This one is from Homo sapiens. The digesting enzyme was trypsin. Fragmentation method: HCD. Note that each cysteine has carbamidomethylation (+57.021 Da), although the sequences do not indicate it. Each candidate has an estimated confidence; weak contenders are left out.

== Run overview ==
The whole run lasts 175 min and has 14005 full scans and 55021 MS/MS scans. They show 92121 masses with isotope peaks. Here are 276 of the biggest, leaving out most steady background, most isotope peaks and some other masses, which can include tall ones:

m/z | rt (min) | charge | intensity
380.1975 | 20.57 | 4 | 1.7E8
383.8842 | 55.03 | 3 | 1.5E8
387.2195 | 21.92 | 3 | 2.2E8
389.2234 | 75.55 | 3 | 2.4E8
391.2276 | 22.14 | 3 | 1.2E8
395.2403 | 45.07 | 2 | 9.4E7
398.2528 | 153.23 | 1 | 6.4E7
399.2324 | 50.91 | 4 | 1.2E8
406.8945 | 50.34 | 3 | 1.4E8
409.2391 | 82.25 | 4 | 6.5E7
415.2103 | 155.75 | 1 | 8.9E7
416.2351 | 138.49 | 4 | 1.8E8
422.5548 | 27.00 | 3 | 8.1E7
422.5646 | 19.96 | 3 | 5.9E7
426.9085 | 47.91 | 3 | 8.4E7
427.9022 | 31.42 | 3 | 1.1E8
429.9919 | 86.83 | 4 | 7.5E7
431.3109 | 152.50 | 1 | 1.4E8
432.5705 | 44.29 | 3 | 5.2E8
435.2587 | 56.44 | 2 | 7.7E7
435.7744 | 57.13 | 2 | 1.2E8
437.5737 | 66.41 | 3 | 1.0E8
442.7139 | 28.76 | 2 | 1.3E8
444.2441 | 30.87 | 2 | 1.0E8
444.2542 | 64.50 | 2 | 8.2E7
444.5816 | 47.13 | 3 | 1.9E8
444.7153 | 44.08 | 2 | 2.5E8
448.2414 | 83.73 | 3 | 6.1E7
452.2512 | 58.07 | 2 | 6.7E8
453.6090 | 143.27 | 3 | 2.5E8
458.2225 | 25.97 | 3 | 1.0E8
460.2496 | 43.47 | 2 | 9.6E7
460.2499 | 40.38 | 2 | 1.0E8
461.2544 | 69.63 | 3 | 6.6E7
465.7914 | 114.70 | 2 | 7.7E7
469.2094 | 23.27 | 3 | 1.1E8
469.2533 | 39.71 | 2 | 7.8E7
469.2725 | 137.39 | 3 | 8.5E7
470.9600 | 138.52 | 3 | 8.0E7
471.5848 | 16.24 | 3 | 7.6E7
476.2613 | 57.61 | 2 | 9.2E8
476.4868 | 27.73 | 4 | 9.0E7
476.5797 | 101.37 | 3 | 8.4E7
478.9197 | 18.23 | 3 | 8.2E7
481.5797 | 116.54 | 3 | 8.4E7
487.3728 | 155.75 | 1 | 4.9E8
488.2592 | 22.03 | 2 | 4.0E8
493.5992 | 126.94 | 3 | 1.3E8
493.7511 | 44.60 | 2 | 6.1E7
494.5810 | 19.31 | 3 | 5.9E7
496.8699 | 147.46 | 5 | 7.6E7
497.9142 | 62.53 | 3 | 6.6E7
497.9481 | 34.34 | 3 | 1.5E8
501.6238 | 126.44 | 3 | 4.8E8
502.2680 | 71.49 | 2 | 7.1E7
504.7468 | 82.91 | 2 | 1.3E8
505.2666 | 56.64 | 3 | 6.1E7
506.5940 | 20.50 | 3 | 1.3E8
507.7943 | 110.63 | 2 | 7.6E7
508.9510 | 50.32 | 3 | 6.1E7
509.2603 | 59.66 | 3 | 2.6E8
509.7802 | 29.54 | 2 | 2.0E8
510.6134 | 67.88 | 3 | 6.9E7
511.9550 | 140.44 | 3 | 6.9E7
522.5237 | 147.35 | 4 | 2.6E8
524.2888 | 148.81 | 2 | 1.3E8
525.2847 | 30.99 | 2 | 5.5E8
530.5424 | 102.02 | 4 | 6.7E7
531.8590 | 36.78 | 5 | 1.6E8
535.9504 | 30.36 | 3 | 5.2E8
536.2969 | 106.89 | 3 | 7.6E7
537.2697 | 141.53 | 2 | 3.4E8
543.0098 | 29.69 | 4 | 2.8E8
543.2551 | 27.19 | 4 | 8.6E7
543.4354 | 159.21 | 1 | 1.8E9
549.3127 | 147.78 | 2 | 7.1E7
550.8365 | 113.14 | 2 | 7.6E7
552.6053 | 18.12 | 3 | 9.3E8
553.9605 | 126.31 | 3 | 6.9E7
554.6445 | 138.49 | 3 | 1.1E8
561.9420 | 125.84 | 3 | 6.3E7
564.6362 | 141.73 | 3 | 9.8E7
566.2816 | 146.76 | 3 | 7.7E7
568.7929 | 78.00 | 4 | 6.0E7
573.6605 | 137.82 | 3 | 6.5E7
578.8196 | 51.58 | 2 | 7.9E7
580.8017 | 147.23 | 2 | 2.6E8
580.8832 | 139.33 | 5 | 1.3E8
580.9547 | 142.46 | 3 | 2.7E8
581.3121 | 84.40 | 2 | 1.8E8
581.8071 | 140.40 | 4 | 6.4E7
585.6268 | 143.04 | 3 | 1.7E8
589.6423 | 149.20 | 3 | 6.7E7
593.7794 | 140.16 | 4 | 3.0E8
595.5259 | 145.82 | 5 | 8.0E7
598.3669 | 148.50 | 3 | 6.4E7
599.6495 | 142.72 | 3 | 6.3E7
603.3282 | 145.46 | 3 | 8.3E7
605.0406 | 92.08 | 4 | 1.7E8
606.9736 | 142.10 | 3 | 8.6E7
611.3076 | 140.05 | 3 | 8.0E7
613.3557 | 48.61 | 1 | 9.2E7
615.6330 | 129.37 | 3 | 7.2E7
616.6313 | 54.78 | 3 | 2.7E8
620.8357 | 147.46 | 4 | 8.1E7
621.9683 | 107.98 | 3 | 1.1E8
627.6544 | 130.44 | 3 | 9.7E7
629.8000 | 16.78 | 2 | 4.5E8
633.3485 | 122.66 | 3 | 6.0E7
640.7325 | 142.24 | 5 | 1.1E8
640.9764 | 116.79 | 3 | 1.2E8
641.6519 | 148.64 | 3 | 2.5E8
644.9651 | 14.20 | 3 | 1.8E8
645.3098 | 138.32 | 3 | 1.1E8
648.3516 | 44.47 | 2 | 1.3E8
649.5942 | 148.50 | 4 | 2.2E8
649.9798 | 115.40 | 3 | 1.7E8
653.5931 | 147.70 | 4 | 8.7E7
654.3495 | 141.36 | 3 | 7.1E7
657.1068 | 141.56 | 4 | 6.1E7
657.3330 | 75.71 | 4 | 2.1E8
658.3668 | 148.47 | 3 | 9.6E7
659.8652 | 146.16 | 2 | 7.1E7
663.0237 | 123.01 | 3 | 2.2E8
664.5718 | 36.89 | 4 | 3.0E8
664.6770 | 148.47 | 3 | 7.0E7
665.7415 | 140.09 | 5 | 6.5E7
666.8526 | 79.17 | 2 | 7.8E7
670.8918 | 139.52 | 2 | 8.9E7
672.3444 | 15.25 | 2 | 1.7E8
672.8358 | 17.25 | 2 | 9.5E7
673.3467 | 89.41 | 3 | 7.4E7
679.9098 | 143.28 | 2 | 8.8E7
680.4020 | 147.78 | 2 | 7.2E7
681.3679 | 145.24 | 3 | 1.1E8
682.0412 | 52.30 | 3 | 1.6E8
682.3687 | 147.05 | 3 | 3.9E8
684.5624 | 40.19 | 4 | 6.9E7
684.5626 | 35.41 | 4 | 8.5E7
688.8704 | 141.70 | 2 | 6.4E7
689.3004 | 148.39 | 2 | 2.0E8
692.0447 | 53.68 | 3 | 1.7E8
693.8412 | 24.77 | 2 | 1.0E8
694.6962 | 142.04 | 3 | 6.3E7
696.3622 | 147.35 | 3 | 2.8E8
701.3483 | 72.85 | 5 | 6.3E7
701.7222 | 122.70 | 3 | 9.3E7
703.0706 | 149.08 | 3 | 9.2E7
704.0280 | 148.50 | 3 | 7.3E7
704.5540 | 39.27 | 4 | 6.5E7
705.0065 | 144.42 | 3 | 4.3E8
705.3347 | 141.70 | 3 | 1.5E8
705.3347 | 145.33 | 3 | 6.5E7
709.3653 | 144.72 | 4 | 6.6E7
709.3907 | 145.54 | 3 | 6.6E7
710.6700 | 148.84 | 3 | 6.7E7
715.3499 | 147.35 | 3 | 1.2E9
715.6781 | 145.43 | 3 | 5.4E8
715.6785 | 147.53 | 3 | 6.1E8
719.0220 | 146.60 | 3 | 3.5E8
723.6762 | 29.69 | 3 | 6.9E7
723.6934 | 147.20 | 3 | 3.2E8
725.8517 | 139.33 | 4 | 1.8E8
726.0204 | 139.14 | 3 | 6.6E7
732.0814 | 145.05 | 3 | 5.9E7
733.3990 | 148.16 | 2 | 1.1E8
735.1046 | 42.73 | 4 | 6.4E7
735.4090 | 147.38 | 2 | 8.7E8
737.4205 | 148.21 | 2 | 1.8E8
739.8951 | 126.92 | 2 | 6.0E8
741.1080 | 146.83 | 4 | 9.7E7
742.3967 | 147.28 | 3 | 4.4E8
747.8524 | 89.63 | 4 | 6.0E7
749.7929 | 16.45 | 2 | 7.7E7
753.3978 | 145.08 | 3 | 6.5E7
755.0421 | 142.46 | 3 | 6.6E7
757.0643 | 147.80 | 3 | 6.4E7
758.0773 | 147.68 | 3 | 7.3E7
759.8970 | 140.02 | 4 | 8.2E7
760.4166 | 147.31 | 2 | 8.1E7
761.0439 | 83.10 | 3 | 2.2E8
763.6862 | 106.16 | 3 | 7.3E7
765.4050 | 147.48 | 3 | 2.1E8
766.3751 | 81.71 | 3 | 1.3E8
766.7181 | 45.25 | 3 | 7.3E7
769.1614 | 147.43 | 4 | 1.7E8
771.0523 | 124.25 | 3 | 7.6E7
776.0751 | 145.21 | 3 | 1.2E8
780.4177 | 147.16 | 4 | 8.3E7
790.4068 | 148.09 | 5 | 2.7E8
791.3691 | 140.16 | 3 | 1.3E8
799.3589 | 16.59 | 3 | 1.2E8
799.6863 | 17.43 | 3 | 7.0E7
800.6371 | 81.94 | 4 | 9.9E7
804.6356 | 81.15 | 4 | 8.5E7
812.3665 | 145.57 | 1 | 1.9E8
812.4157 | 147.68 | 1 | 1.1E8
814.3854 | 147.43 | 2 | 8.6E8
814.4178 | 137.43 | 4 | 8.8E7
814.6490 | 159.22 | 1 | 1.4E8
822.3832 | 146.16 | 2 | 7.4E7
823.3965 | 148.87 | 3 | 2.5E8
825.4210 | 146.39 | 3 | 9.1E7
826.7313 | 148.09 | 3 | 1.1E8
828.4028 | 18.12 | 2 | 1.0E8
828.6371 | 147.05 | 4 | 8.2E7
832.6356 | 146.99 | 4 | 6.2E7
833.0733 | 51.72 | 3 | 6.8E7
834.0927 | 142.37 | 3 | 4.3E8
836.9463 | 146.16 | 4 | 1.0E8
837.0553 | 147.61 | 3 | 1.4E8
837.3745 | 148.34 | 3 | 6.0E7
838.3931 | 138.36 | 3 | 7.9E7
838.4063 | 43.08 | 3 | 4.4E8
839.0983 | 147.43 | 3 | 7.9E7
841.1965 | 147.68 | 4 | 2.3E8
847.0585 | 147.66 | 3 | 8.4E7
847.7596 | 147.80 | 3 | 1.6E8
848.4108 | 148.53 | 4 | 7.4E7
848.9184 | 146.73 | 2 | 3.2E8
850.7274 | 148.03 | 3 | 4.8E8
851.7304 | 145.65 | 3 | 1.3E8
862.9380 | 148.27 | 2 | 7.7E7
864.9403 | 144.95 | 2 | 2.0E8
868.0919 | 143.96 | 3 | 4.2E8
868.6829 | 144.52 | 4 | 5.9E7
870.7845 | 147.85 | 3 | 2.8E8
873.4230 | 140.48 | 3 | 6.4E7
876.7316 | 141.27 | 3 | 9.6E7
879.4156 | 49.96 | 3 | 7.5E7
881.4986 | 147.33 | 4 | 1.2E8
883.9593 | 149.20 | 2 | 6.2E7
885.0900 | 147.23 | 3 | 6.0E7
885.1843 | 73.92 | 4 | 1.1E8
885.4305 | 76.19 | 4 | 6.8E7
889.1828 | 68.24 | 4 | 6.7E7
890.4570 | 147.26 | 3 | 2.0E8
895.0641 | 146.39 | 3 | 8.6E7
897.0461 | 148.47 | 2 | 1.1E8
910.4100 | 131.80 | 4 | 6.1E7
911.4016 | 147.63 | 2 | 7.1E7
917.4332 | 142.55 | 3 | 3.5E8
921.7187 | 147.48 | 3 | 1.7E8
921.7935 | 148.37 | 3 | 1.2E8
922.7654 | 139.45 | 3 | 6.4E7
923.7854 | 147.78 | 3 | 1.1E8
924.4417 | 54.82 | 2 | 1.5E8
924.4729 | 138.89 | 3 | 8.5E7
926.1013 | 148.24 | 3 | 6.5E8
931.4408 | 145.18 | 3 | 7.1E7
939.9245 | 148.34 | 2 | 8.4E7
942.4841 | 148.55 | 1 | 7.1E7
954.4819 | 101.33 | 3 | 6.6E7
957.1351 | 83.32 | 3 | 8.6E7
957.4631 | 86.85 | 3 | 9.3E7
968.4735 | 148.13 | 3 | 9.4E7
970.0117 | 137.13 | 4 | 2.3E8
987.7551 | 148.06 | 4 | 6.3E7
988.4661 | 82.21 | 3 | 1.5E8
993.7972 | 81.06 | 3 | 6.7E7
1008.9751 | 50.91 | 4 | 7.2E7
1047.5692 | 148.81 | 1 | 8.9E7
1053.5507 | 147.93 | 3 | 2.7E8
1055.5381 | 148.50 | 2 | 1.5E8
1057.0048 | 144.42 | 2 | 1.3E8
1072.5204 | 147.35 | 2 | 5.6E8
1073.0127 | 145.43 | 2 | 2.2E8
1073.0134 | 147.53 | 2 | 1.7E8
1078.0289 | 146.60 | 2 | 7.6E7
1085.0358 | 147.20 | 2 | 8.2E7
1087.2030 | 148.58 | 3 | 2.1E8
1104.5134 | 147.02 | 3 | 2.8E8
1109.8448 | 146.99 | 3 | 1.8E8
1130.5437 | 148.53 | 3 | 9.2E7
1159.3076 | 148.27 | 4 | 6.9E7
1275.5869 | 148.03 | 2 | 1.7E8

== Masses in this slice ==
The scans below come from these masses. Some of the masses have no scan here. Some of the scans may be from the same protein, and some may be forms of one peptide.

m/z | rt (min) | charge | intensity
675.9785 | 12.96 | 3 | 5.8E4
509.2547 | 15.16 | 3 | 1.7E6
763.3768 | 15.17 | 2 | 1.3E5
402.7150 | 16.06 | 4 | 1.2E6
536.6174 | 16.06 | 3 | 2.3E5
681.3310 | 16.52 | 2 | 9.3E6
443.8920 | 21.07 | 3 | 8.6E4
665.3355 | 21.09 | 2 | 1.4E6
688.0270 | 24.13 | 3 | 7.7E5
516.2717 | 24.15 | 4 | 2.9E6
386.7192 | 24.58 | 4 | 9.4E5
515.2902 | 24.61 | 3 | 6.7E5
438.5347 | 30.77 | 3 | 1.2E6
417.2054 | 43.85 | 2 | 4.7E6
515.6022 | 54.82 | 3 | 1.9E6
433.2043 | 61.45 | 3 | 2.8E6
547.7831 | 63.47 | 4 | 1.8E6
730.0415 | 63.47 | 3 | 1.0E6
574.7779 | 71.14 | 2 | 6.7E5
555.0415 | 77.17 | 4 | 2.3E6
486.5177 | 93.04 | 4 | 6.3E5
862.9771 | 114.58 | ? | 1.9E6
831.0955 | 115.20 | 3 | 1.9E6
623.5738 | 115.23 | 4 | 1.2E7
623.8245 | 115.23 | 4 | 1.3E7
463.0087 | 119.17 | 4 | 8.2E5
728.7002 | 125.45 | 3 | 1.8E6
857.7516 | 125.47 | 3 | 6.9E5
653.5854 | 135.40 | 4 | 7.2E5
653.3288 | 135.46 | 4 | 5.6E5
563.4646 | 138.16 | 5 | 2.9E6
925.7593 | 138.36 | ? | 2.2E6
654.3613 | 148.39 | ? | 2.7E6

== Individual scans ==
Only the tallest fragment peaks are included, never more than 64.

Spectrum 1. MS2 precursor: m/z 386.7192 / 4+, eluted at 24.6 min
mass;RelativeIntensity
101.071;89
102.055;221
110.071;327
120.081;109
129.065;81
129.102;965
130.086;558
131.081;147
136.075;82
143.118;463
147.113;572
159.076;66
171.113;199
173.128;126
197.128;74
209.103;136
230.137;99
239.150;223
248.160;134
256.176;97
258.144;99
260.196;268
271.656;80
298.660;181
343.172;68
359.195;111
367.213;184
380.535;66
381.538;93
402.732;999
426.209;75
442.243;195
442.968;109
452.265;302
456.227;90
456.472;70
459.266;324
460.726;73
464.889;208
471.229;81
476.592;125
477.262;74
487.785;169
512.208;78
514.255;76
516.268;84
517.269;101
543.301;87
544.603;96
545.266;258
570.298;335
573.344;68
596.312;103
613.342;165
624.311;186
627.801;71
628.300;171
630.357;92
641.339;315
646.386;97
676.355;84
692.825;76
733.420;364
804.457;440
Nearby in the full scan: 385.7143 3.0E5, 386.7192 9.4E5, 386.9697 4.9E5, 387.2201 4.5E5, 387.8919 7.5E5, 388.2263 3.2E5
Plausible peptides:
#1 VREGQAVASTRELK | high, 99%
Matched peaks: 101.071 immonium Q; 102.055 immonium E; 120.081 b2-NH3(2+); 129.102 y1-H2O; 130.086 y1-NH3; 131.081 int. AS-CO; 143.118 int. AV-CO; 147.113 y1; 159.076 int. AS; 171.113 int. AV; 239.150 b2-NH3; 256.176 b2; 258.144 int. VAS; 260.196 y2; 343.172 int. REG; 359.195 int. VAST; 367.213 y6(2+); 402.732 y7(2+); 442.243 b4; 452.265 y8(2+); 471.229 int. REGQ; 487.785 y9(2+); 543.301 y10-NH3(2+); 570.298 b5; 613.342 a6; 624.311 b6-NH3; 641.339 b6; 646.386 y5; 733.420 y6; 804.457 y7

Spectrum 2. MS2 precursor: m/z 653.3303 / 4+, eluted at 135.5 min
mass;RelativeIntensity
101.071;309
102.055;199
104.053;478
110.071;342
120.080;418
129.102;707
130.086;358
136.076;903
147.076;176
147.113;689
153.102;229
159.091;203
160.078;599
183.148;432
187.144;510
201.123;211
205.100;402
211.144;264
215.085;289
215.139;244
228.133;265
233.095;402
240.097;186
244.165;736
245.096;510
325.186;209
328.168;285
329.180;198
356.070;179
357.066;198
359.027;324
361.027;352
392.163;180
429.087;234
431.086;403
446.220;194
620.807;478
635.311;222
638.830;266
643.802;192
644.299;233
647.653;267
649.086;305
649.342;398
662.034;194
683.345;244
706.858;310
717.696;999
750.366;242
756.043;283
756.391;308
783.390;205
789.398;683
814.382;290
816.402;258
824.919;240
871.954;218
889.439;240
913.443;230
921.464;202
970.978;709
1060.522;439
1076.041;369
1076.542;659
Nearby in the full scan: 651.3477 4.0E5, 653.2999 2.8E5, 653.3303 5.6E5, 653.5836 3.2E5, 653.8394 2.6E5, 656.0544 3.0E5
Plausible peptides:
#1 MTINPIYEHVGYTTLNREPAYK | fairly high, 90%
Matched peaks: 102.055 immonium E; 104.053 immonium M; 110.071 immonium H; 129.102 y1-H2O; 130.086 y1-NH3; 136.076 immonium Y; 147.076 y2-NH3(2+); 147.113 y1; 205.100 a2; 215.085 b2-H2O; 233.095 b2; 325.186 int. INP; 328.168 b3-H2O; 329.180 int. TIN; 647.653 y16(3+); 706.858 y12(2+); 717.696 y18(3+); 756.391 y13(2+); 816.402 b7-NH3; 824.919 y14(2+); 889.439 y15(2+); 970.978 y16(2+); 1076.041 y18(2+); 1076.542 y18(2+)+i

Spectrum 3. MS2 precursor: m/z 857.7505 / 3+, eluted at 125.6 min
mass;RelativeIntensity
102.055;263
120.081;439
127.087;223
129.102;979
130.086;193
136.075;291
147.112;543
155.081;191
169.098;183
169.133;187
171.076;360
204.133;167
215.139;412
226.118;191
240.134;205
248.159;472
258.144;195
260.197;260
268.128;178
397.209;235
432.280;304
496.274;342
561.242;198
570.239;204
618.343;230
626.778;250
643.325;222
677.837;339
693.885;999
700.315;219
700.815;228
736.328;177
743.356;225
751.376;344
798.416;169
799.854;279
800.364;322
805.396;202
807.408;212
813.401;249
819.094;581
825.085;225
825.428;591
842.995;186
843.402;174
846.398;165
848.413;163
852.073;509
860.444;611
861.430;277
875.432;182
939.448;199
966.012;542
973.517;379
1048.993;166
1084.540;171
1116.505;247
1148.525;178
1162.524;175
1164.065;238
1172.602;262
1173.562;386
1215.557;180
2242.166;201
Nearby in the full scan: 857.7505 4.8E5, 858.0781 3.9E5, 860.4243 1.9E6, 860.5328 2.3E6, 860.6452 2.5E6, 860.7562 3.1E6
Plausible peptides:
#1 KEESS(ph)PSRSALFAQLNQGEAITK | medium, 75%
#2 KEES(ph)SPSRSALFAQLNQGEAITK | very low, 20%
Matched peaks for the leading candidate: 102.055 immonium E; 120.081 immonium F; 129.102 y1-H2O; 130.086 y1-NH3; 147.112 y1; 240.134 b2-H2O; 248.159 y2; 258.144 b2; 432.280 y4; 570.239 b10(2+); 618.343 y6; 626.778 b11(2+); 700.315 b12(2+); 700.815 b12(2+)+i; 799.854 b14(2+); 807.408 b15-H3PO4(2+); 825.085 prec-H3PO4(3+); 852.073 prec-NH3(3+); 860.444 y8; 966.012 y18(2+)

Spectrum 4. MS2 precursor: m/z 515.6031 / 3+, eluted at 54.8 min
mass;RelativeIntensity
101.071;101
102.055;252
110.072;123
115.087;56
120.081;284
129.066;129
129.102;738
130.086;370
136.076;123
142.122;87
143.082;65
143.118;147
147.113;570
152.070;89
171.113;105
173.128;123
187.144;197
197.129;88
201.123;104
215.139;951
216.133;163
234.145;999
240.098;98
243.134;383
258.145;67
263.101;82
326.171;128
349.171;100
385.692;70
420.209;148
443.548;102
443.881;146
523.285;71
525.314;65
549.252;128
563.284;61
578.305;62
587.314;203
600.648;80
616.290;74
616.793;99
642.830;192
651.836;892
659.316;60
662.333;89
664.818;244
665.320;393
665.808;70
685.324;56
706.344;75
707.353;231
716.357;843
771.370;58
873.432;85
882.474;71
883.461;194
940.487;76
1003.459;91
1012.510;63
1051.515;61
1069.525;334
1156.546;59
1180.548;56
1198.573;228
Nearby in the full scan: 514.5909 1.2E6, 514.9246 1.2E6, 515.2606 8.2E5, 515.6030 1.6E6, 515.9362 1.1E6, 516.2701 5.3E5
Plausible peptides:
#1 LEEQNRLLEADSK | high, 99%
Matched peaks: 101.071 immonium Q; 102.055 immonium E; 129.102 y1-H2O; 130.086 y1-NH3; 147.113 y1; 215.139 a2; 216.133 y2-H2O; 234.145 y2; 243.134 b2; 349.171 y3; 385.692 b6(2+); 420.209 y4; 523.285 y9(2+); 549.252 y5; 578.305 y10-H2O(2+); 587.314 y10(2+); 642.830 y11-H2O(2+); 651.836 y11(2+); 662.333 y6; 707.353 y12-H2O(2+); 716.357 y12(2+); 883.461 b7

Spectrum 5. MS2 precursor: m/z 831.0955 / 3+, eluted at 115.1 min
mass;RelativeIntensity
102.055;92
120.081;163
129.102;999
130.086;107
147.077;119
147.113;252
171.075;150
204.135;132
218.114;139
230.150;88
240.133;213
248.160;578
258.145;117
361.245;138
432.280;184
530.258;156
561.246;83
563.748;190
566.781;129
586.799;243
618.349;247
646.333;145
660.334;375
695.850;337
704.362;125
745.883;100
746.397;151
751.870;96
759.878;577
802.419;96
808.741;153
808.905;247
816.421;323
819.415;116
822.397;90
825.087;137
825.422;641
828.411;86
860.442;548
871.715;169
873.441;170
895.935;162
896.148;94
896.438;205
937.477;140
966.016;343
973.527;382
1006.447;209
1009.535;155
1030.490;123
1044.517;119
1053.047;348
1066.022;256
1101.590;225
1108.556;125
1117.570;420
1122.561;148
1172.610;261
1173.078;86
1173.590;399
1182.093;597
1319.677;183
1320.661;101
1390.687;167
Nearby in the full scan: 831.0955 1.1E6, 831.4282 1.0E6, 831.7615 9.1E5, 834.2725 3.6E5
Plausible peptides:
#1 KEESSPSRSALFAQLNQGEAITK | high, 99%
Matched peaks: 102.055 immonium E; 120.081 immonium F; 129.102 y1-H2O; 130.086 y1-NH3; 147.113 y1; 230.150 a2; 240.133 b2-H2O; 248.160 y2; 258.145 b2; 361.245 y3; 432.280 y4; 530.258 b10(2+); 561.246 b5; 586.799 b11(2+); 618.349 y6; 660.334 b12(2+); 695.850 b13(2+); 746.397 y7; 759.878 b14(2+); 816.421 b15(2+); 825.087 prec-H2O(3+); 825.422 prec-NH3(3+); 860.442 y8; 873.441 b16(2+); 937.477 b17(2+); 966.016 y18(2+); 973.527 y9; 1009.535 y19(2+); 1030.490 b19(2+); 1053.047 y20(2+); 1066.022 b20(2+); 1101.590 y10; 1108.556 y21-H2O(2+); 1117.570 y21(2+); 1122.561 b21(2+); 1173.078 b22(2+); 1173.590 y22-NH3(2+); 1182.093 y22(2+); 1319.677 b12; 1390.687 b13

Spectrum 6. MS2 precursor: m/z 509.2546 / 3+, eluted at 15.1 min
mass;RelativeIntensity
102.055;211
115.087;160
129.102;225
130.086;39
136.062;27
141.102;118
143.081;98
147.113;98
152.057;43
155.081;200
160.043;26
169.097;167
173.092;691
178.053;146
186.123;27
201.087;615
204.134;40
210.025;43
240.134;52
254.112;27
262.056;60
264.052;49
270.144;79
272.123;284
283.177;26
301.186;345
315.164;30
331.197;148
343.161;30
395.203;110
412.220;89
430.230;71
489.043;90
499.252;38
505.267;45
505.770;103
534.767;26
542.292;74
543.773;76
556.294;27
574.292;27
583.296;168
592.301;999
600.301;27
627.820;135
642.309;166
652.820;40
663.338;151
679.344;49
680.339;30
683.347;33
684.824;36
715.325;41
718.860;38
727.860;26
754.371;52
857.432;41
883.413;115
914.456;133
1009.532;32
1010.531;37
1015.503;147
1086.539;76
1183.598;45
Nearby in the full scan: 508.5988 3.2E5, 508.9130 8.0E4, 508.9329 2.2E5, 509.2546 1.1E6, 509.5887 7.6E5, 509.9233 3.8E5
Plausible peptides:
#1 AEAAPATGSKPDEPGK | high, 99%
Matched peaks: 102.055 immonium E; 115.087 int. AA-CO; 129.102 y1-H2O; 130.086 y1-NH3; 141.102 int. AP-CO; 143.081 int. AA; 147.113 y1; 155.081 int. PG; 169.097 int. AP; 173.092 a2; 186.123 y2-H2O; 201.087 b2; 204.134 y2; 240.134 int. AAP; 254.112 b3-H2O; 270.144 int. PAT; 272.123 b3; 283.177 y3-H2O; 301.186 y3; 315.164 a4; 343.161 b4; 412.220 y4-H2O; 430.230 y4; 499.252 y10-H2O(2+); 534.767 y11-H2O(2+); 542.292 int. PATGSK; 543.773 y11(2+); 583.296 y12-H2O(2+); 592.301 y12(2+); 627.820 y13(2+); 642.309 y6; 663.338 y14(2+); 718.860 y15-H2O(2+); 727.860 y15(2+); 857.432 y8; 914.456 y9; 1015.503 y10; 1086.539 y11; 1183.598 y12

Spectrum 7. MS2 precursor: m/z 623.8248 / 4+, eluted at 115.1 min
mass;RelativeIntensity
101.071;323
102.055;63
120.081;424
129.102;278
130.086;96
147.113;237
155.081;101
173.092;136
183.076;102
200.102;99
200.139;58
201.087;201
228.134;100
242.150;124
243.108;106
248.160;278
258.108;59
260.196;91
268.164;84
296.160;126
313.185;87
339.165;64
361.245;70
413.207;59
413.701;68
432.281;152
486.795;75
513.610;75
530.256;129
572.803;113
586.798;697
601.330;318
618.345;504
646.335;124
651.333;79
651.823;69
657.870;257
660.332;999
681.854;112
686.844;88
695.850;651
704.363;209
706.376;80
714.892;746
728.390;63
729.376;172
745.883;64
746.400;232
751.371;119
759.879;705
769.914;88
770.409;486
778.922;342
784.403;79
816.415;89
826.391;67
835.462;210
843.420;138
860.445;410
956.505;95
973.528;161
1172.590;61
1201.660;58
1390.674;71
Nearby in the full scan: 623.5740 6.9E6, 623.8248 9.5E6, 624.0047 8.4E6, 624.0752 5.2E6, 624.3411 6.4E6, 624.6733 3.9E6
Plausible peptides:
#1 KEESSPSRSALFAQLNQGEAITK with an M+1 precursor | high, 99%
Matched peaks: 101.071 immonium Q; 102.055 immonium E; 120.081 immonium F; 129.102 y1-H2O; 130.086 y1-NH3; 147.113 y1; 173.092 int. EA-CO; 183.076 int. EA-H2O; 200.102 int. AQ; 200.139 int. LN-CO; 201.087 int. EA; 228.134 int. LN; 242.150 int. QL; 243.108 int. NQ; 248.160 y2; 258.108 int. GEA; 313.185 int. AQL; 361.245 y3; 432.281 y4; 530.256 b10(2+); 586.798 b11(2+); 618.345 y6; 651.333 b12-H2O(2+); 651.823 b12-NH3(2+); 660.332 b12(2+); 686.844 b13-H2O(2+); 695.850 b13(2+); 728.390 y7-H2O; 729.376 y7-NH3; 746.400 y7; 751.371 b14-NH3(2+); 759.879 b14(2+); 816.415 b15(2+); 843.420 y8-NH3; 860.445 y8; 956.505 y9-NH3; 973.528 y9; 1172.590 b11

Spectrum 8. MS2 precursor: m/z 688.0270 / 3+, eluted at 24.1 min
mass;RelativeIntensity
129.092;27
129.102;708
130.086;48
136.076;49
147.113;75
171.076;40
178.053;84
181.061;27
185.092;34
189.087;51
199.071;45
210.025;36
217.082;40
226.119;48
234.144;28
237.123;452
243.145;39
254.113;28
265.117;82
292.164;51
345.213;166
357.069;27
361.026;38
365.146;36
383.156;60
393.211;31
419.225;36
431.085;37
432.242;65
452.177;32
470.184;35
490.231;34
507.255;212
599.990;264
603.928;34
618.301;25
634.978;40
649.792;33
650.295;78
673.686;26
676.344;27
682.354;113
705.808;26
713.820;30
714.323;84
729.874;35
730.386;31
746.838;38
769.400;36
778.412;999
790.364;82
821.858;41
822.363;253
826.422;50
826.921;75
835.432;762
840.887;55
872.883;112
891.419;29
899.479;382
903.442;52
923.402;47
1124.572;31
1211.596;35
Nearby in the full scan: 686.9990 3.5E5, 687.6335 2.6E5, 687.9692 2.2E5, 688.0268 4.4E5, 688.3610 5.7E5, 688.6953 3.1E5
Plausible peptides:
#1 TYKNPSLRAQGGQTQSPTK | fairly high, 90%
Matched peaks: 129.102 y1-H2O; 130.086 y1-NH3; 136.076 immonium Y; 147.113 y1; 185.092 int. PS; 237.123 a2; 243.145 int. KN; 265.117 b2; 292.164 int. YK; 345.213 y3; 393.211 b3; 432.242 y4; 490.231 b4-NH3; 507.255 b4; 599.990 y17(3+); 682.354 prec-NH3(3+); 729.874 y14(2+); 769.400 y15-H2O(2+); 778.412 y15(2+); 826.422 y16-H2O(2+); 826.921 y16-NH3(2+); 835.432 y16(2+); 899.479 y17(2+); 903.442 y9

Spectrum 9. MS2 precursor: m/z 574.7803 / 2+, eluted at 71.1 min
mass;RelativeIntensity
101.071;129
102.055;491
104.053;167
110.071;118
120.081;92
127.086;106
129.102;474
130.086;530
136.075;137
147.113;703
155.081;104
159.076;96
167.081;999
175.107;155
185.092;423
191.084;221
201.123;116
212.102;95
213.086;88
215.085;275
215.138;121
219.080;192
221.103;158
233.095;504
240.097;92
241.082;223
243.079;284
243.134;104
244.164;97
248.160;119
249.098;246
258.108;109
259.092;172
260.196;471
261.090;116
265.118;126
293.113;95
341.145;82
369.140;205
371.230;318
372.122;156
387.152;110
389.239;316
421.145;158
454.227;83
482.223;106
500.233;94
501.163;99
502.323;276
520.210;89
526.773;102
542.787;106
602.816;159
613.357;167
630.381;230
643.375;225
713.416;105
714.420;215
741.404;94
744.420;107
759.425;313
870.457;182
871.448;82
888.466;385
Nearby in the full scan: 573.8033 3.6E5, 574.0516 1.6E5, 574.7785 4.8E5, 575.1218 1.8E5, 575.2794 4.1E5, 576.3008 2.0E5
Plausible peptides:
#1 EMEEQIEIK | high, 99%
Matched peaks: 101.071 immonium Q; 102.055 a1; 104.053 immonium M; 129.102 y1-H2O; 130.086 y1-NH3; 147.113 y1; 215.138 int. IE-CO; 233.095 a2; 240.097 int. EQ-H2O; 241.082 int. EE-H2O; 243.079 b2-H2O; 243.134 int. IE; 258.108 int. EQ; 259.092 int. EE; 260.196 y2; 261.090 b2; 369.140 int. EEQ-H2O; 371.230 y3-H2O; 372.122 b3-H2O; 387.152 int. EEQ; 389.239 y3; 500.233 int. EEQI; 501.163 b4-H2O; 502.323 y4; 613.357 y5-NH3; 630.381 y5; 759.425 y6; 870.457 y7-H2O; 888.466 y7

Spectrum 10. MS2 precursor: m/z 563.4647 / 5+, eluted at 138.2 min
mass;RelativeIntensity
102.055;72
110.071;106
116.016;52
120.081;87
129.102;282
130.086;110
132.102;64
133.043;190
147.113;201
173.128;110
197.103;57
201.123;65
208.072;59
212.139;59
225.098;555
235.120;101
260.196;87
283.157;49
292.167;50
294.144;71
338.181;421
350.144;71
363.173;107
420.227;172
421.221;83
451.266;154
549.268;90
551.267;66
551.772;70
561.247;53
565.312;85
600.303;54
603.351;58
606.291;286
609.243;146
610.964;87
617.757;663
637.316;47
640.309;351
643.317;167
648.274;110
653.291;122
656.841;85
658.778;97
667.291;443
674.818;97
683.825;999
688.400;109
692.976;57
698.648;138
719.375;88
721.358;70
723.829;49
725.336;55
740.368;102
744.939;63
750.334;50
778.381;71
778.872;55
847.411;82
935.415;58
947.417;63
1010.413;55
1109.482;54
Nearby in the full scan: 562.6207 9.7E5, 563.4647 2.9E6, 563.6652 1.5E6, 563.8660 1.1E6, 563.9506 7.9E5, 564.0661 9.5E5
Plausible peptides:
#1 SHLLNCCPHDVLSGTRMDLGECLK with an M+1 precursor | high, 99%
Matched peaks: 102.055 immonium E; 110.071 immonium H; 129.102 y1-H2O; 130.086 y1-NH3; 133.043 immonium C(cam); 147.113 y1; 173.128 int. LS-CO; 197.103 a2; 201.123 int. LS; 225.098 b2; 235.120 int. PH; 260.196 y2; 283.157 b5(2+); 338.181 b3; 350.144 int. PHD; 363.173 b6(2+); 420.227 y3; 451.266 b4; 549.268 y4; 565.312 b5; 606.291 y5; 609.243 b10-NH3(2+); 610.964 y16(3+); 617.757 b10(2+); 640.309 y11(2+); 643.317 y17(3+); 658.778 b11-NH3(2+); 667.291 b11(2+); 674.818 y12-H2O(2+); 683.825 y12(2+); 698.648 b18(3+); 719.375 y6; 723.829 b12(2+); 725.336 b6; 740.368 y13(2+); 847.411 y15(2+)

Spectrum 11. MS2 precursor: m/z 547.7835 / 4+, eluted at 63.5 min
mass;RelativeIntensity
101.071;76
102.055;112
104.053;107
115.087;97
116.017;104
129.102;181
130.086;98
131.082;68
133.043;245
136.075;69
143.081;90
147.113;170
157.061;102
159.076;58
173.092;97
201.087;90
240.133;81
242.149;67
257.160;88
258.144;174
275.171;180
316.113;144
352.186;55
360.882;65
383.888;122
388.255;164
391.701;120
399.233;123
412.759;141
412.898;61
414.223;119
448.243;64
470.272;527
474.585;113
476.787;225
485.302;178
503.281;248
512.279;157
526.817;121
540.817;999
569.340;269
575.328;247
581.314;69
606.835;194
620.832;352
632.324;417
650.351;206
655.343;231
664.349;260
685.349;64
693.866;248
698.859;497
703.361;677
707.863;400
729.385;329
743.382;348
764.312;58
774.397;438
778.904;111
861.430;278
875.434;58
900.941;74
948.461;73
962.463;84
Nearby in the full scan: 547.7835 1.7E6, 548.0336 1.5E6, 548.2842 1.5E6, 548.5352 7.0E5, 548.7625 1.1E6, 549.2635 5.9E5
Plausible peptides:
#1 RELAVVRQQCSSAAEDLQK | high, 99%
Matched peaks: 101.071 immonium Q; 102.055 immonium E; 115.087 int. AA-CO; 129.102 y1-H2O; 130.086 y1-NH3; 131.082 int. SA-CO; 133.043 immonium C(cam); 143.081 int. AA; 147.113 y1; 159.076 int. SA; 173.092 int. AE-CO; 201.087 int. AE; 242.149 int. LQ; 257.160 y2-H2O; 258.144 y2-NH3; 275.171 y2; 316.113 int. AED; 352.186 y6(2+); 360.882 b9(3+); 388.255 y3; 399.233 b3; 412.759 b7(2+); 414.223 b10(3+); 470.272 b4; 476.787 b8(2+); 503.281 y4; 540.817 b9(2+); 569.340 b5; 620.832 b10(2+); 632.324 y5; 655.343 b11-H2O(2+); 664.349 b11(2+); 685.349 y6-H2O; 698.859 b12-H2O(2+); 703.361 y6; 707.863 b12(2+); 743.382 b13(2+); 774.397 y7; 778.904 b14(2+); 861.430 y8; 900.941 b16(2+); 948.461 y9

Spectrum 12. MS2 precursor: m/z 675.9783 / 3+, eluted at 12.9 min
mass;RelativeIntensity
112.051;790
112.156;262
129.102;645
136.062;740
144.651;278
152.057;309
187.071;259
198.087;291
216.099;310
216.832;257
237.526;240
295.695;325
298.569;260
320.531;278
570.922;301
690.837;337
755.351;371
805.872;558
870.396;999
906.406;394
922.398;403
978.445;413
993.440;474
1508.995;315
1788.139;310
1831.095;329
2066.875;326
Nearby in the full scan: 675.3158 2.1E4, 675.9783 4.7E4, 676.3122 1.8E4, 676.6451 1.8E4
Plausible peptides:
#1 AGSAETESATKASTDNSPSSK | fairly high, 90%
Matched peaks: 129.102 y1-H2O; 198.087 b3-H2O; 216.099 b3; 690.837 y14(2+); 755.351 y15(2+); 805.872 y16(2+); 870.396 y17(2+); 922.398 y9; 993.440 y10

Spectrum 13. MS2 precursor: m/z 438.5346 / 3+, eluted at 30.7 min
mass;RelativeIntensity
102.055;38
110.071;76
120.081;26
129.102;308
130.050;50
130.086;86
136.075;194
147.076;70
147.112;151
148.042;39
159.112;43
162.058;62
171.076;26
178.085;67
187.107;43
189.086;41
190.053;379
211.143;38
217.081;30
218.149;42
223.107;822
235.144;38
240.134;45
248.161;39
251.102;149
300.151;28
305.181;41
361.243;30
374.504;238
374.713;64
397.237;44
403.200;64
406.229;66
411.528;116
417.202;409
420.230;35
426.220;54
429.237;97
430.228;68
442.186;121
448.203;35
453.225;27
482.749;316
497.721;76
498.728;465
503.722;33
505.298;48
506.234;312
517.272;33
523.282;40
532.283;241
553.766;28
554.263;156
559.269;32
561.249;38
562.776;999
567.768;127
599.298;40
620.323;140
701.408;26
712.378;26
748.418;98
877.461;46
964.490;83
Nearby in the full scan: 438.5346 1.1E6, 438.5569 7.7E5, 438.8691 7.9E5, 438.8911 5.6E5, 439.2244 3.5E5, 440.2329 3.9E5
Plausible peptides:
#1 (ac)-M(ox)LCCMRRTK | fairly high, 95%
Matched peaks: 129.102 y1-H2O; 130.086 y1-NH3; 147.112 y1; 162.058 a1; 190.053 b1; 248.161 y2; 417.202 prec-CH4SO(3+); 426.220 y6(2+); 497.721 y7-NH3(2+); 506.234 y7(2+); 553.766 y8-H2O(2+); 554.263 y8-NH3(2+); 562.776 y8(2+)
Probably co-isolated: SYVSEKDVTSAK, charge 3, m/z 438.56; its peaks: 218.149 y2; 251.102 b2; 305.181 y3; 406.229 y4; 505.298 y5; 620.323 y6; 748.418 y7; 877.461 y8; 964.490 y9

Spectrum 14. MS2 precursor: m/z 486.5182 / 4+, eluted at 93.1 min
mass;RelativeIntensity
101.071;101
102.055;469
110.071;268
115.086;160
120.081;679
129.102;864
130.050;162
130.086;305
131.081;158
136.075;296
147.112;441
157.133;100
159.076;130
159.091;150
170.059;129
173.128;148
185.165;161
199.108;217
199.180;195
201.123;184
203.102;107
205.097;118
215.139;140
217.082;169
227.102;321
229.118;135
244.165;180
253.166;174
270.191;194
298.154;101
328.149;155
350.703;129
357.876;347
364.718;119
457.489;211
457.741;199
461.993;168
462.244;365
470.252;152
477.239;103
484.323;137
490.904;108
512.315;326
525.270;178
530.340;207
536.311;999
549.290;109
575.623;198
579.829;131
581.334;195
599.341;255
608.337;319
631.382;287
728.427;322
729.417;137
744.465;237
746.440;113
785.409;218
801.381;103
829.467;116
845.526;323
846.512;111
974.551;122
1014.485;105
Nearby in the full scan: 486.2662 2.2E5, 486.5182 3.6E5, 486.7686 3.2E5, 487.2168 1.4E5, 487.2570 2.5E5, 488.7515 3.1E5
Plausible peptides:
#1 LRLESEGSPETLTNLRK | high, 99%
Matched peaks: 102.055 immonium E; 129.102 y1-H2O; 130.086 y1-NH3; 147.112 y1; 253.166 b2-NH3; 270.191 b2; 328.149 int. PET; 357.876 y9(3+); 484.323 a4; 512.315 b4; 530.340 y4; 536.311 y9(2+); 579.829 y10(2+); 581.334 b5-H2O; 599.341 b5; 608.337 y11(2+); 631.382 y5; 744.465 y6; 785.409 b7; 845.526 y7; 974.551 y8

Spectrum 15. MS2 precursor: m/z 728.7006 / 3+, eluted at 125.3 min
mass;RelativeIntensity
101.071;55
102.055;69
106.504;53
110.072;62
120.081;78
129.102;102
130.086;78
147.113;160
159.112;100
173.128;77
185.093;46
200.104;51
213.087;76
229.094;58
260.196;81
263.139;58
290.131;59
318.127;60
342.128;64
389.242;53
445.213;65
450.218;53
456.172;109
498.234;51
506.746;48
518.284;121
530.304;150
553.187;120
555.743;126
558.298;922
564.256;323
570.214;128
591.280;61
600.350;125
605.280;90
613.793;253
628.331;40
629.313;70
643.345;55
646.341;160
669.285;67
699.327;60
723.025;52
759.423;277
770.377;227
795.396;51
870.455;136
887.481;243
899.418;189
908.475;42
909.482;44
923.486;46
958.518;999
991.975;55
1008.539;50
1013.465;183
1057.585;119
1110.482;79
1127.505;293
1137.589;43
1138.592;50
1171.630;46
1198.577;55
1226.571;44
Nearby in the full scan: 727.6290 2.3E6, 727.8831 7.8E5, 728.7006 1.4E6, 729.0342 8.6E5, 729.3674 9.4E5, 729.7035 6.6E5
Plausible peptides:
#1 RNSSLPDENNVAQLQEELK | high, 99%
Matched peaks: 101.071 immonium Q; 102.055 immonium E; 129.102 y1-H2O; 130.086 y1-NH3; 147.113 y1; 185.093 int. PD-CO; 200.104 int. AQ; 213.087 int. PD; 229.094 int. NN; 260.196 y2; 342.128 int. PDE; 389.242 y3; 445.213 b4; 450.218 b8(2+); 456.172 int. PDEN; 498.234 b9-H2O(2+); 518.284 y4; 530.304 a5; 555.743 b10-NH3(2+); 558.298 b5; 564.256 b10(2+); 570.214 int. PDENN; 605.280 b11-NH3(2+); 613.793 b11(2+); 628.331 y5-H2O; 629.313 y5-NH3; 643.345 y11(2+); 646.341 y5; 669.285 int. PDENNV; 723.025 prec-NH3(3+); 759.423 y6; 770.377 b7; 887.481 y7; 899.418 b8; 958.518 y8; 1013.465 b9; 1057.585 y9; 1110.482 b10-NH3; 1127.505 b10; 1171.630 y10; 1198.577 a11; 1226.571 b11

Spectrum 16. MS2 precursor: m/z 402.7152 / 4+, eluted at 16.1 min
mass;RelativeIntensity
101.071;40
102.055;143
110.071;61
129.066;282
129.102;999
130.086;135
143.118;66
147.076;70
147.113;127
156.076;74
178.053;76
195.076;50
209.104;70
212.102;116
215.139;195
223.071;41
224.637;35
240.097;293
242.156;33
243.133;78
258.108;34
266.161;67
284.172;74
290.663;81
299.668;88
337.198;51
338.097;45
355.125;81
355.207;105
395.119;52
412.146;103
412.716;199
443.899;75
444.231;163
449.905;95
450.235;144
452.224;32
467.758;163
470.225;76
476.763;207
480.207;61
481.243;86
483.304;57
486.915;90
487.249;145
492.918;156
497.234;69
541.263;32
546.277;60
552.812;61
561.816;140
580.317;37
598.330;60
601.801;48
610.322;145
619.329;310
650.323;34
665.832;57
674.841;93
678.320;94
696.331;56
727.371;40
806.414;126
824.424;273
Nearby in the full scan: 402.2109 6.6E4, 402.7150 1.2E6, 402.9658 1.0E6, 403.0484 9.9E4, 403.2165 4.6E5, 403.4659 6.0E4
Plausible peptides:
#1 IEQDGIKPEDKAHK | high, 99%
Matched peaks: 101.071 immonium Q; 102.055 immonium E; 110.071 immonium H; 129.102 y1-H2O; 130.086 y1-NH3; 147.113 y1; 215.139 a2; 242.156 y4(2+); 243.133 b2; 266.161 y2-H2O; 284.172 y2; 290.663 y5-H2O(2+); 299.668 y5(2+); 337.198 y3-H2O; 355.207 y3; 412.716 y7(2+); 452.224 int. DKAH; 467.758 y8-H2O(2+); 470.225 int. KPED; 476.763 y8(2+); 483.304 y4; 541.263 int. PEDKA; 552.812 y10-H2O(2+); 561.816 y10(2+); 580.317 y5-H2O; 598.330 y5; 610.322 y11-H2O(2+); 619.329 y11(2+); 674.841 y12-NH3(2+); 678.320 int. PEDKAH; 727.371 y6; 806.414 y7-H2O; 824.424 y7

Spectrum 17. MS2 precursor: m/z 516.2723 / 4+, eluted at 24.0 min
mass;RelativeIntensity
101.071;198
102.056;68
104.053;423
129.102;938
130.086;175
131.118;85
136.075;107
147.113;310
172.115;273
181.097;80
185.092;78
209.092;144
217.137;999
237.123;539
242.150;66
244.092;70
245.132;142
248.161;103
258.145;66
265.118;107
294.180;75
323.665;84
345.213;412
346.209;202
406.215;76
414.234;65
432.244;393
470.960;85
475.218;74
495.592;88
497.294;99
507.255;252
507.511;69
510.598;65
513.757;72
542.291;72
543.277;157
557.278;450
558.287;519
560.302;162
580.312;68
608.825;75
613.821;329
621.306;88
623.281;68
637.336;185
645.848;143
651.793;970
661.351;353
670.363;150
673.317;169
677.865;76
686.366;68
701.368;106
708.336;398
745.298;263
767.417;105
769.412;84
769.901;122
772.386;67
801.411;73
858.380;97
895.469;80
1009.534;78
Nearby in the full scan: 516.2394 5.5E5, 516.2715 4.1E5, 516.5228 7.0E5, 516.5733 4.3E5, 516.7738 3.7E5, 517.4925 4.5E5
The same neutral mass as scan 8, at another charge and at about the same time. Recurring here: scan 8's b2, b4, y1, y3 and y4.
Plausible peptides:
#1 TYKNPSLRAQGGQTQSPTK | high, 99%
Matched peaks: 101.071 immonium Q; 129.102 y1-H2O; 130.086 y1-NH3; 136.075 immonium Y; 147.113 y1; 237.123 a2; 248.161 y2; 265.118 b2; 345.213 y3; 406.215 b11(3+); 414.234 y4-H2O; 432.244 y4; 507.255 b4; 542.291 y5-H2O; 543.277 y5-NH3; 560.302 y5; 580.312 b10(2+); 608.825 b11(2+); 637.336 b12(2+); 661.351 y6; 686.366 y13(2+); 701.368 b13(2+); 769.412 y15-H2O(2+); 769.901 y15-NH3(2+); 772.386 y7-NH3
Probably co-isolated: MLGGEEEKDPDAQK, charge 3, m/z 516.24; its peaks: 245.132 b2; 346.209 y3; 558.287 y5; 673.317 y6; 801.411 y7

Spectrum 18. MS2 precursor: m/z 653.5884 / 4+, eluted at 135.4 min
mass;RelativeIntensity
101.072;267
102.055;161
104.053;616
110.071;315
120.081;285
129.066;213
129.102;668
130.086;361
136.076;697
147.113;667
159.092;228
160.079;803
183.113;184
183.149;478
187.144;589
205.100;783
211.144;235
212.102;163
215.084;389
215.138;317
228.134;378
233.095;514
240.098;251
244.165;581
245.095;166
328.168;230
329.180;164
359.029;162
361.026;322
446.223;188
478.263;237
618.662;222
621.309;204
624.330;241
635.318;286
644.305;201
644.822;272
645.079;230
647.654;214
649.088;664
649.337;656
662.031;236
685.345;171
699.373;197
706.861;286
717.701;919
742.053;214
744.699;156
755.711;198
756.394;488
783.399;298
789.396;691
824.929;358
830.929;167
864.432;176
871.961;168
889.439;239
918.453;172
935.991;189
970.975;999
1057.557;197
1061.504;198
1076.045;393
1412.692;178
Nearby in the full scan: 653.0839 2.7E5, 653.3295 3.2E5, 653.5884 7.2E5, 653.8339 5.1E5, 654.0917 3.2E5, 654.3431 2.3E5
Plausible peptides:
#1 MTINPIYEHVGYTTLNREPAYK with an M+1 precursor | fairly high, 85%
#2 none of these | very low, 15%
Matched peaks: 102.055 immonium E; 104.053 immonium M; 110.071 immonium H; 129.102 y1-H2O; 130.086 y1-NH3; 136.076 immonium Y; 147.113 y1; 183.149 int. PI-CO; 187.144 int. TI-CO; 205.100 a2; 211.144 int. PI; 212.102 int. NP; 215.084 b2-H2O; 215.138 int. TI; 228.134 int. IN; 233.095 b2; 328.168 b3-H2O; 329.180 int. TIN; 478.263 y4; 647.654 y16(3+); 685.345 y17(3+); 706.861 y12(2+); 717.701 y18(3+); 755.711 y19(3+); 756.394 y13(2+); 824.929 y14(2+); 889.439 y15(2+); 970.975 y16(2+); 1076.045 y18(2+)

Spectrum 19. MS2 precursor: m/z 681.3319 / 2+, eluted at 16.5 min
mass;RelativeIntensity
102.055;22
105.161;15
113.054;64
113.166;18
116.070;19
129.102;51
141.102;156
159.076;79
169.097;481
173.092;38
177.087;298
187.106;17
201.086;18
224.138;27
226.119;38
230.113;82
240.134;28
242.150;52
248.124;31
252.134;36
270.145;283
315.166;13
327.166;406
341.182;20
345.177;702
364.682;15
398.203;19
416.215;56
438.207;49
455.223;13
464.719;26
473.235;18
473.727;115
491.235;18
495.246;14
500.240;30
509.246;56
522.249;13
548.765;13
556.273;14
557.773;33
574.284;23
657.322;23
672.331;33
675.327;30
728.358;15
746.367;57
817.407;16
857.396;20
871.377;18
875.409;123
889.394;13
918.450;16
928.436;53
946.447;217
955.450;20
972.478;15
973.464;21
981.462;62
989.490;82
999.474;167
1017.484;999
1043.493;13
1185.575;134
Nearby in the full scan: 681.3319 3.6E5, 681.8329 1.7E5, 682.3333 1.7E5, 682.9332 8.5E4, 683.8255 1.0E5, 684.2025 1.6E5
Plausible peptides:
#1 KGEGTTTAEAAPATG | high, 99%
Matched peaks: 102.055 immonium E; 159.076 y2-H2O; 169.097 b2-NH3; 173.092 int. TA; 177.087 y2; 201.086 int. AE; 230.113 y3-H2O; 240.134 int. AAP; 248.124 y3; 252.134 int. PAT-H2O; 270.145 int. PAT; 315.166 b3; 327.166 y4-H2O; 341.182 int. APAT; 345.177 y4; 364.682 b8-H2O(2+); 398.203 y5-H2O; 416.215 y5; 438.207 b9(2+); 455.223 b5-H2O; 464.719 b10-H2O(2+); 473.235 b5; 473.727 b10(2+); 500.240 b11-H2O(2+); 509.246 b11(2+); 548.765 b12-H2O(2+); 556.273 b6-H2O; 557.773 b12(2+); 574.284 b6; 657.322 b7-H2O; 672.331 prec-H2O(2+); 675.327 b7; 728.358 b8-H2O; 746.367 b8; 857.396 b9-H2O; 875.409 b9; 918.450 a10; 928.436 b10-H2O; 946.447 b10; 989.490 a11; 999.474 b11-H2O; 1017.484 b11; 1185.575 b13

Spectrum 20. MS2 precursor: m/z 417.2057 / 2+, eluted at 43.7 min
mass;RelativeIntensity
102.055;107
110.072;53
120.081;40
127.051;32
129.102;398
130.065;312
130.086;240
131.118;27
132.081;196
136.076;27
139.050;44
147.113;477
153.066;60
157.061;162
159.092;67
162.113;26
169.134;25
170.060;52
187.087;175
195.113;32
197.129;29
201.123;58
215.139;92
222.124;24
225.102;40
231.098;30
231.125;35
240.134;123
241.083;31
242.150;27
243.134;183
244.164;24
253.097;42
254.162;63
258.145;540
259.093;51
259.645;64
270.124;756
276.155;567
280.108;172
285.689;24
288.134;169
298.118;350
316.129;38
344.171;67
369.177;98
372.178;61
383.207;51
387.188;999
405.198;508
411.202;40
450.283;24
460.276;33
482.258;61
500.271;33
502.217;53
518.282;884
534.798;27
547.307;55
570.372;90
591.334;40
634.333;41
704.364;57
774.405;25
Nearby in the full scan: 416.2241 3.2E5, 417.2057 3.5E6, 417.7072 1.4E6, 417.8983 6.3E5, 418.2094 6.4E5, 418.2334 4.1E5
Plausible peptides:
#1 MPSIEEK | low, 40%
#2 none of these | low, 60%
Matched peaks: 102.055 immonium E; 129.102 y1-H2O; 130.086 y1-NH3; 147.113 y1; 201.123 int. SI; 215.139 int. IE-CO; 231.098 int. EE-CO; 241.083 int. EE-H2O; 243.134 int. IE; 258.145 y2-H2O; 259.093 int. EE; 259.645 y4(2+); 276.155 y2; 288.134 a3; 298.118 b3-H2O; 316.129 b3; 372.178 int. IEE; 387.188 y3-H2O; 405.198 y3; 411.202 b4-H2O; 500.271 y4-H2O; 518.282 y4

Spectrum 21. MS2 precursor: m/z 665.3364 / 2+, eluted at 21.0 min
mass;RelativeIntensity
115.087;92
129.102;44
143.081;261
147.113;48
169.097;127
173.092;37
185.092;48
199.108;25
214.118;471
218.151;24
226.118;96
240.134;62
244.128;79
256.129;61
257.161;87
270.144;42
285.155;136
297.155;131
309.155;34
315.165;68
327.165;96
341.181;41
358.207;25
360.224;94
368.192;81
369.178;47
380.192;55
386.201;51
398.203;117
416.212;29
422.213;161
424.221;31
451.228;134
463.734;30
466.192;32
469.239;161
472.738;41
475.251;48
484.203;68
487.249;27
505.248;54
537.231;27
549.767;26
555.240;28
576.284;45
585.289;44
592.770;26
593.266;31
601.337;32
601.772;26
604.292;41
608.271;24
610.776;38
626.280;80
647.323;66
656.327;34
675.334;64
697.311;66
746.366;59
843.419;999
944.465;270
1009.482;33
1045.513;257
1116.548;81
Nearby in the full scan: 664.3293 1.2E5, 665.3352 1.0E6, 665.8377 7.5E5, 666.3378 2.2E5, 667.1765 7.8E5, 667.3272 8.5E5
Plausible peptides:
#1 AAAATTPAAEDAAAK | high, 99%
Matched peaks: 115.087 a2; 129.102 y1-H2O; 143.081 b2; 147.113 y1; 169.097 int. PA; 173.092 int. AT; 199.108 int. TP; 214.118 b3; 218.151 y2; 226.118 int. AAT-H2O; 240.134 int. PAA; 244.128 int. AAT; 257.161 a4; 270.144 int. TPA; 285.155 b4; 315.165 int. AAAT; 341.181 int. TPAA; 358.207 a5; 360.224 y4; 368.192 b5-H2O; 369.178 int. PAAE; 386.201 b5; 422.213 y9(2+); 463.734 y10-H2O(2+); 469.239 b6-H2O; 472.738 y10(2+); 475.251 y5; 484.203 int. PAAED; 487.249 b6; 555.240 int. PAAEDA; 585.289 y13-H2O(2+); 604.292 y6; 656.327 prec-H2O(2+); 675.334 y7; 746.366 y8; 843.419 y9; 944.465 y10; 1045.513 y11; 1116.548 y12

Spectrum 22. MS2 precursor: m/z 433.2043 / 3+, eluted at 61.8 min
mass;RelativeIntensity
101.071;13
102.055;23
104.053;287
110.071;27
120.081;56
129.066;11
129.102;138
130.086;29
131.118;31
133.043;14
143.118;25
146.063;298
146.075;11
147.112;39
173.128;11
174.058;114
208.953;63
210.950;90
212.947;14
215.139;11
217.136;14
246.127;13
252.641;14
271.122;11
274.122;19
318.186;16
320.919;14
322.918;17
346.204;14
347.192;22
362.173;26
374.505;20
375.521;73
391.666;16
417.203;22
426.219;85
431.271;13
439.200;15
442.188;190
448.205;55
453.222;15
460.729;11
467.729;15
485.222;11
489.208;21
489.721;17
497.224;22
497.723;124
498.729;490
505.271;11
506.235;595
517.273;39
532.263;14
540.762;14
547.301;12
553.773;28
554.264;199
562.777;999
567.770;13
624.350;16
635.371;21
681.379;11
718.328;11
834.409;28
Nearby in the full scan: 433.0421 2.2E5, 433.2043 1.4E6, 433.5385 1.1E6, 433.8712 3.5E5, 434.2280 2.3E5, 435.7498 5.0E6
Relative to scan 13, this peptide measures about 15.99 Da lighter. The peaks in common include scan 13's y1, y6(2+), y7(2+) and y8(2+). Moved by the same mass: scan 13's b1 to 174.058.
Plausible peptides:
#1 (ac)-MLCCMRRTK | high, 99%
Matched peaks: 104.053 immonium M; 129.102 y1-H2O; 130.086 y1-NH3; 133.043 immonium C(cam); 146.063 a1; 147.112 y1; 174.058 b1; 246.127 int. LC-CO; 274.122 int. LC; 346.204 y5(2+); 375.521 y8(3+); 426.219 y6(2+); 497.723 y7-NH3(2+); 506.235 y7(2+); 553.773 y8-H2O(2+); 554.264 y8-NH3(2+); 562.777 y8(2+); 834.409 y6-NH3

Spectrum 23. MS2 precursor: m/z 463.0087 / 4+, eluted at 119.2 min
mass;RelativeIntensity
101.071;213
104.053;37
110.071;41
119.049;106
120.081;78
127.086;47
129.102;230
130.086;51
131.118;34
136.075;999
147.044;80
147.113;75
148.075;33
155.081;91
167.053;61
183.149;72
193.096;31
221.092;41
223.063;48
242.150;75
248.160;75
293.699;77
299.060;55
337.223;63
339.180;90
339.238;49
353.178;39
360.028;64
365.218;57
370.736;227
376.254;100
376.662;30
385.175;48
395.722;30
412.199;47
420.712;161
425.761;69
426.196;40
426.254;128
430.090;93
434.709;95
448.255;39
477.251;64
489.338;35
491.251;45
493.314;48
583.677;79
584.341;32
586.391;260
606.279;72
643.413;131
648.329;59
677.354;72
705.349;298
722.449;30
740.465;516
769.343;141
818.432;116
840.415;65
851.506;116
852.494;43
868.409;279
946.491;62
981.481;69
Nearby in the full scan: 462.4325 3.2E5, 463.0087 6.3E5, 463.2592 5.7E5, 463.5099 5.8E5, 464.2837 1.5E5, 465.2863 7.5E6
Plausible peptides:
#1 YGMRFNVIQPGPIKTK | high, 99%
Matched peaks: 101.071 immonium Q; 104.053 immonium M; 120.081 immonium F; 127.086 int. PG-CO; 129.102 y1-H2O; 130.086 y1-NH3; 136.075 immonium Y; 147.113 y1; 155.081 int. PG; 193.096 a2; 221.092 b2; 242.150 int. IQ; 248.160 y2; 293.699 y5(2+); 339.238 int. PIK; 365.218 int. PGPI; 370.736 y7(2+); 376.254 y3; 376.662 b6-NH3(2+); 385.175 b6(2+); 425.761 y8-H2O(2+); 426.196 b7-NH3(2+); 426.254 y8-NH3(2+); 434.709 b7(2+); 489.338 y4; 491.251 b8(2+); 493.314 int. PGPIK; 586.391 y5; 643.413 y6; 722.449 y7-H2O; 740.465 y7; 769.343 b6; 840.415 a7; 868.409 b7

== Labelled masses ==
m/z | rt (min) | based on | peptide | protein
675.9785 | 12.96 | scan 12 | AGSAETESATKASTDNSPSSK | GAP43
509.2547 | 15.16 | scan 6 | AEAAPATGSKPDEPGK | GAP43
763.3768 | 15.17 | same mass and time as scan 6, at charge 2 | AEAAPATGSKPDEPGK | GAP43
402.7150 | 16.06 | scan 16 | IEQDGIKPEDKAHK | GAP43
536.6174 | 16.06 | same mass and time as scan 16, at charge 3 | IEQDGIKPEDKAHK | GAP43
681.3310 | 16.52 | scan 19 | KGEGTTTAEAAPATG | GAP43
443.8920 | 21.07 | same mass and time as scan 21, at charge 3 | AAAATTPAAEDAAAK | GAP43
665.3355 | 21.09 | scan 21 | AAAATTPAAEDAAAK | GAP43
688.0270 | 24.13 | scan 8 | TYKNPSLRAQGGQTQSPTK | CAP2
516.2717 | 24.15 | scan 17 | TYKNPSLRAQGGQTQSPTK | CAP2
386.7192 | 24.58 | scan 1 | VREGQAVASTRELK | EVI5L
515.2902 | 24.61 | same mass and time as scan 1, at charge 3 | VREGQAVASTRELK | EVI5L
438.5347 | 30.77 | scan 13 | (ac)-M(ox)LCCMRRTK | GAP43
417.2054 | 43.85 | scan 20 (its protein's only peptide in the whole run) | MPSIEEK (only a guess) | ZNF462, if the peptide is right (rests on one peptide)
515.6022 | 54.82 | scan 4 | LEEQNRLLEADSK | EVI5L
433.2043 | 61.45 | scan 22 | (ac)-MLCCMRRTK | GAP43
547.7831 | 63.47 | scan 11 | RELAVVRQQCSSAAEDLQK | EVI5L
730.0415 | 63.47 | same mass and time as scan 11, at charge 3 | RELAVVRQQCSSAAEDLQK | EVI5L
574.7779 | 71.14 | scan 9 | EMEEQIEIK | EVI5L
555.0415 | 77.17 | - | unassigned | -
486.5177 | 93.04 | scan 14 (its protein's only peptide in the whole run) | LRLESEGSPETLTNLRK | HACD3 (rests on one peptide)
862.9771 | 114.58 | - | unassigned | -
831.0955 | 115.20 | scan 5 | KEESSPSRSALFAQLNQGEAITK | CAP2
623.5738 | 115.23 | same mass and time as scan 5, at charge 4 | KEESSPSRSALFAQLNQGEAITK | CAP2
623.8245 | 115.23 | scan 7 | KEESSPSRSALFAQLNQGEAITK with an M+1 precursor | CAP2
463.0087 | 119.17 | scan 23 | YGMRFNVIQPGPIKTK | DECR1
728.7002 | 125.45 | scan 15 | RNSSLPDENNVAQLQEELK | EVI5L
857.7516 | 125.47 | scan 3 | KEESS(ph)PSRSALFAQLNQGEAITK (site uncertain) | CAP2
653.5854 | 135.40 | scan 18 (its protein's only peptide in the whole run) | MTINPIYEHVGYTTLNREPAYK with an M+1 precursor | CHN1 (rests on one peptide)
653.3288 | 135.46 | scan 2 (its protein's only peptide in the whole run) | MTINPIYEHVGYTTLNREPAYK | CHN1 (rests on one peptide)
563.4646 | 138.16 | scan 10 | SHLLNCCPHDVLSGTRMDLGECLK with an M+1 precursor | LUC7L2
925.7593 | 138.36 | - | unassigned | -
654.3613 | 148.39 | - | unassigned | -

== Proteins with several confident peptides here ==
- Scans 1, 4, 9, 11 and 15: 5 peptides of EVI5-like protein (EVI5L, Q96CN4). These scans cover residues 41-53, 374-382, 417-435, 491-509 and 513-526 of its 794 residues.
- Scans 3, 5, 7, 8 and 17: 2 peptides of Adenylyl cyclase-associated protein 2 (CAP2, P40123). These scans cover residues 253-275 and 286-304 of its 477 residues.
- Scans 6, 12, 13, 16, 19, 21 and 22: 6 peptides of Neuromodulin (GAP43, P17677). These scans cover residues 1-9, 20-33, 81-103, 135-155 and 176-190 of its 238 residues.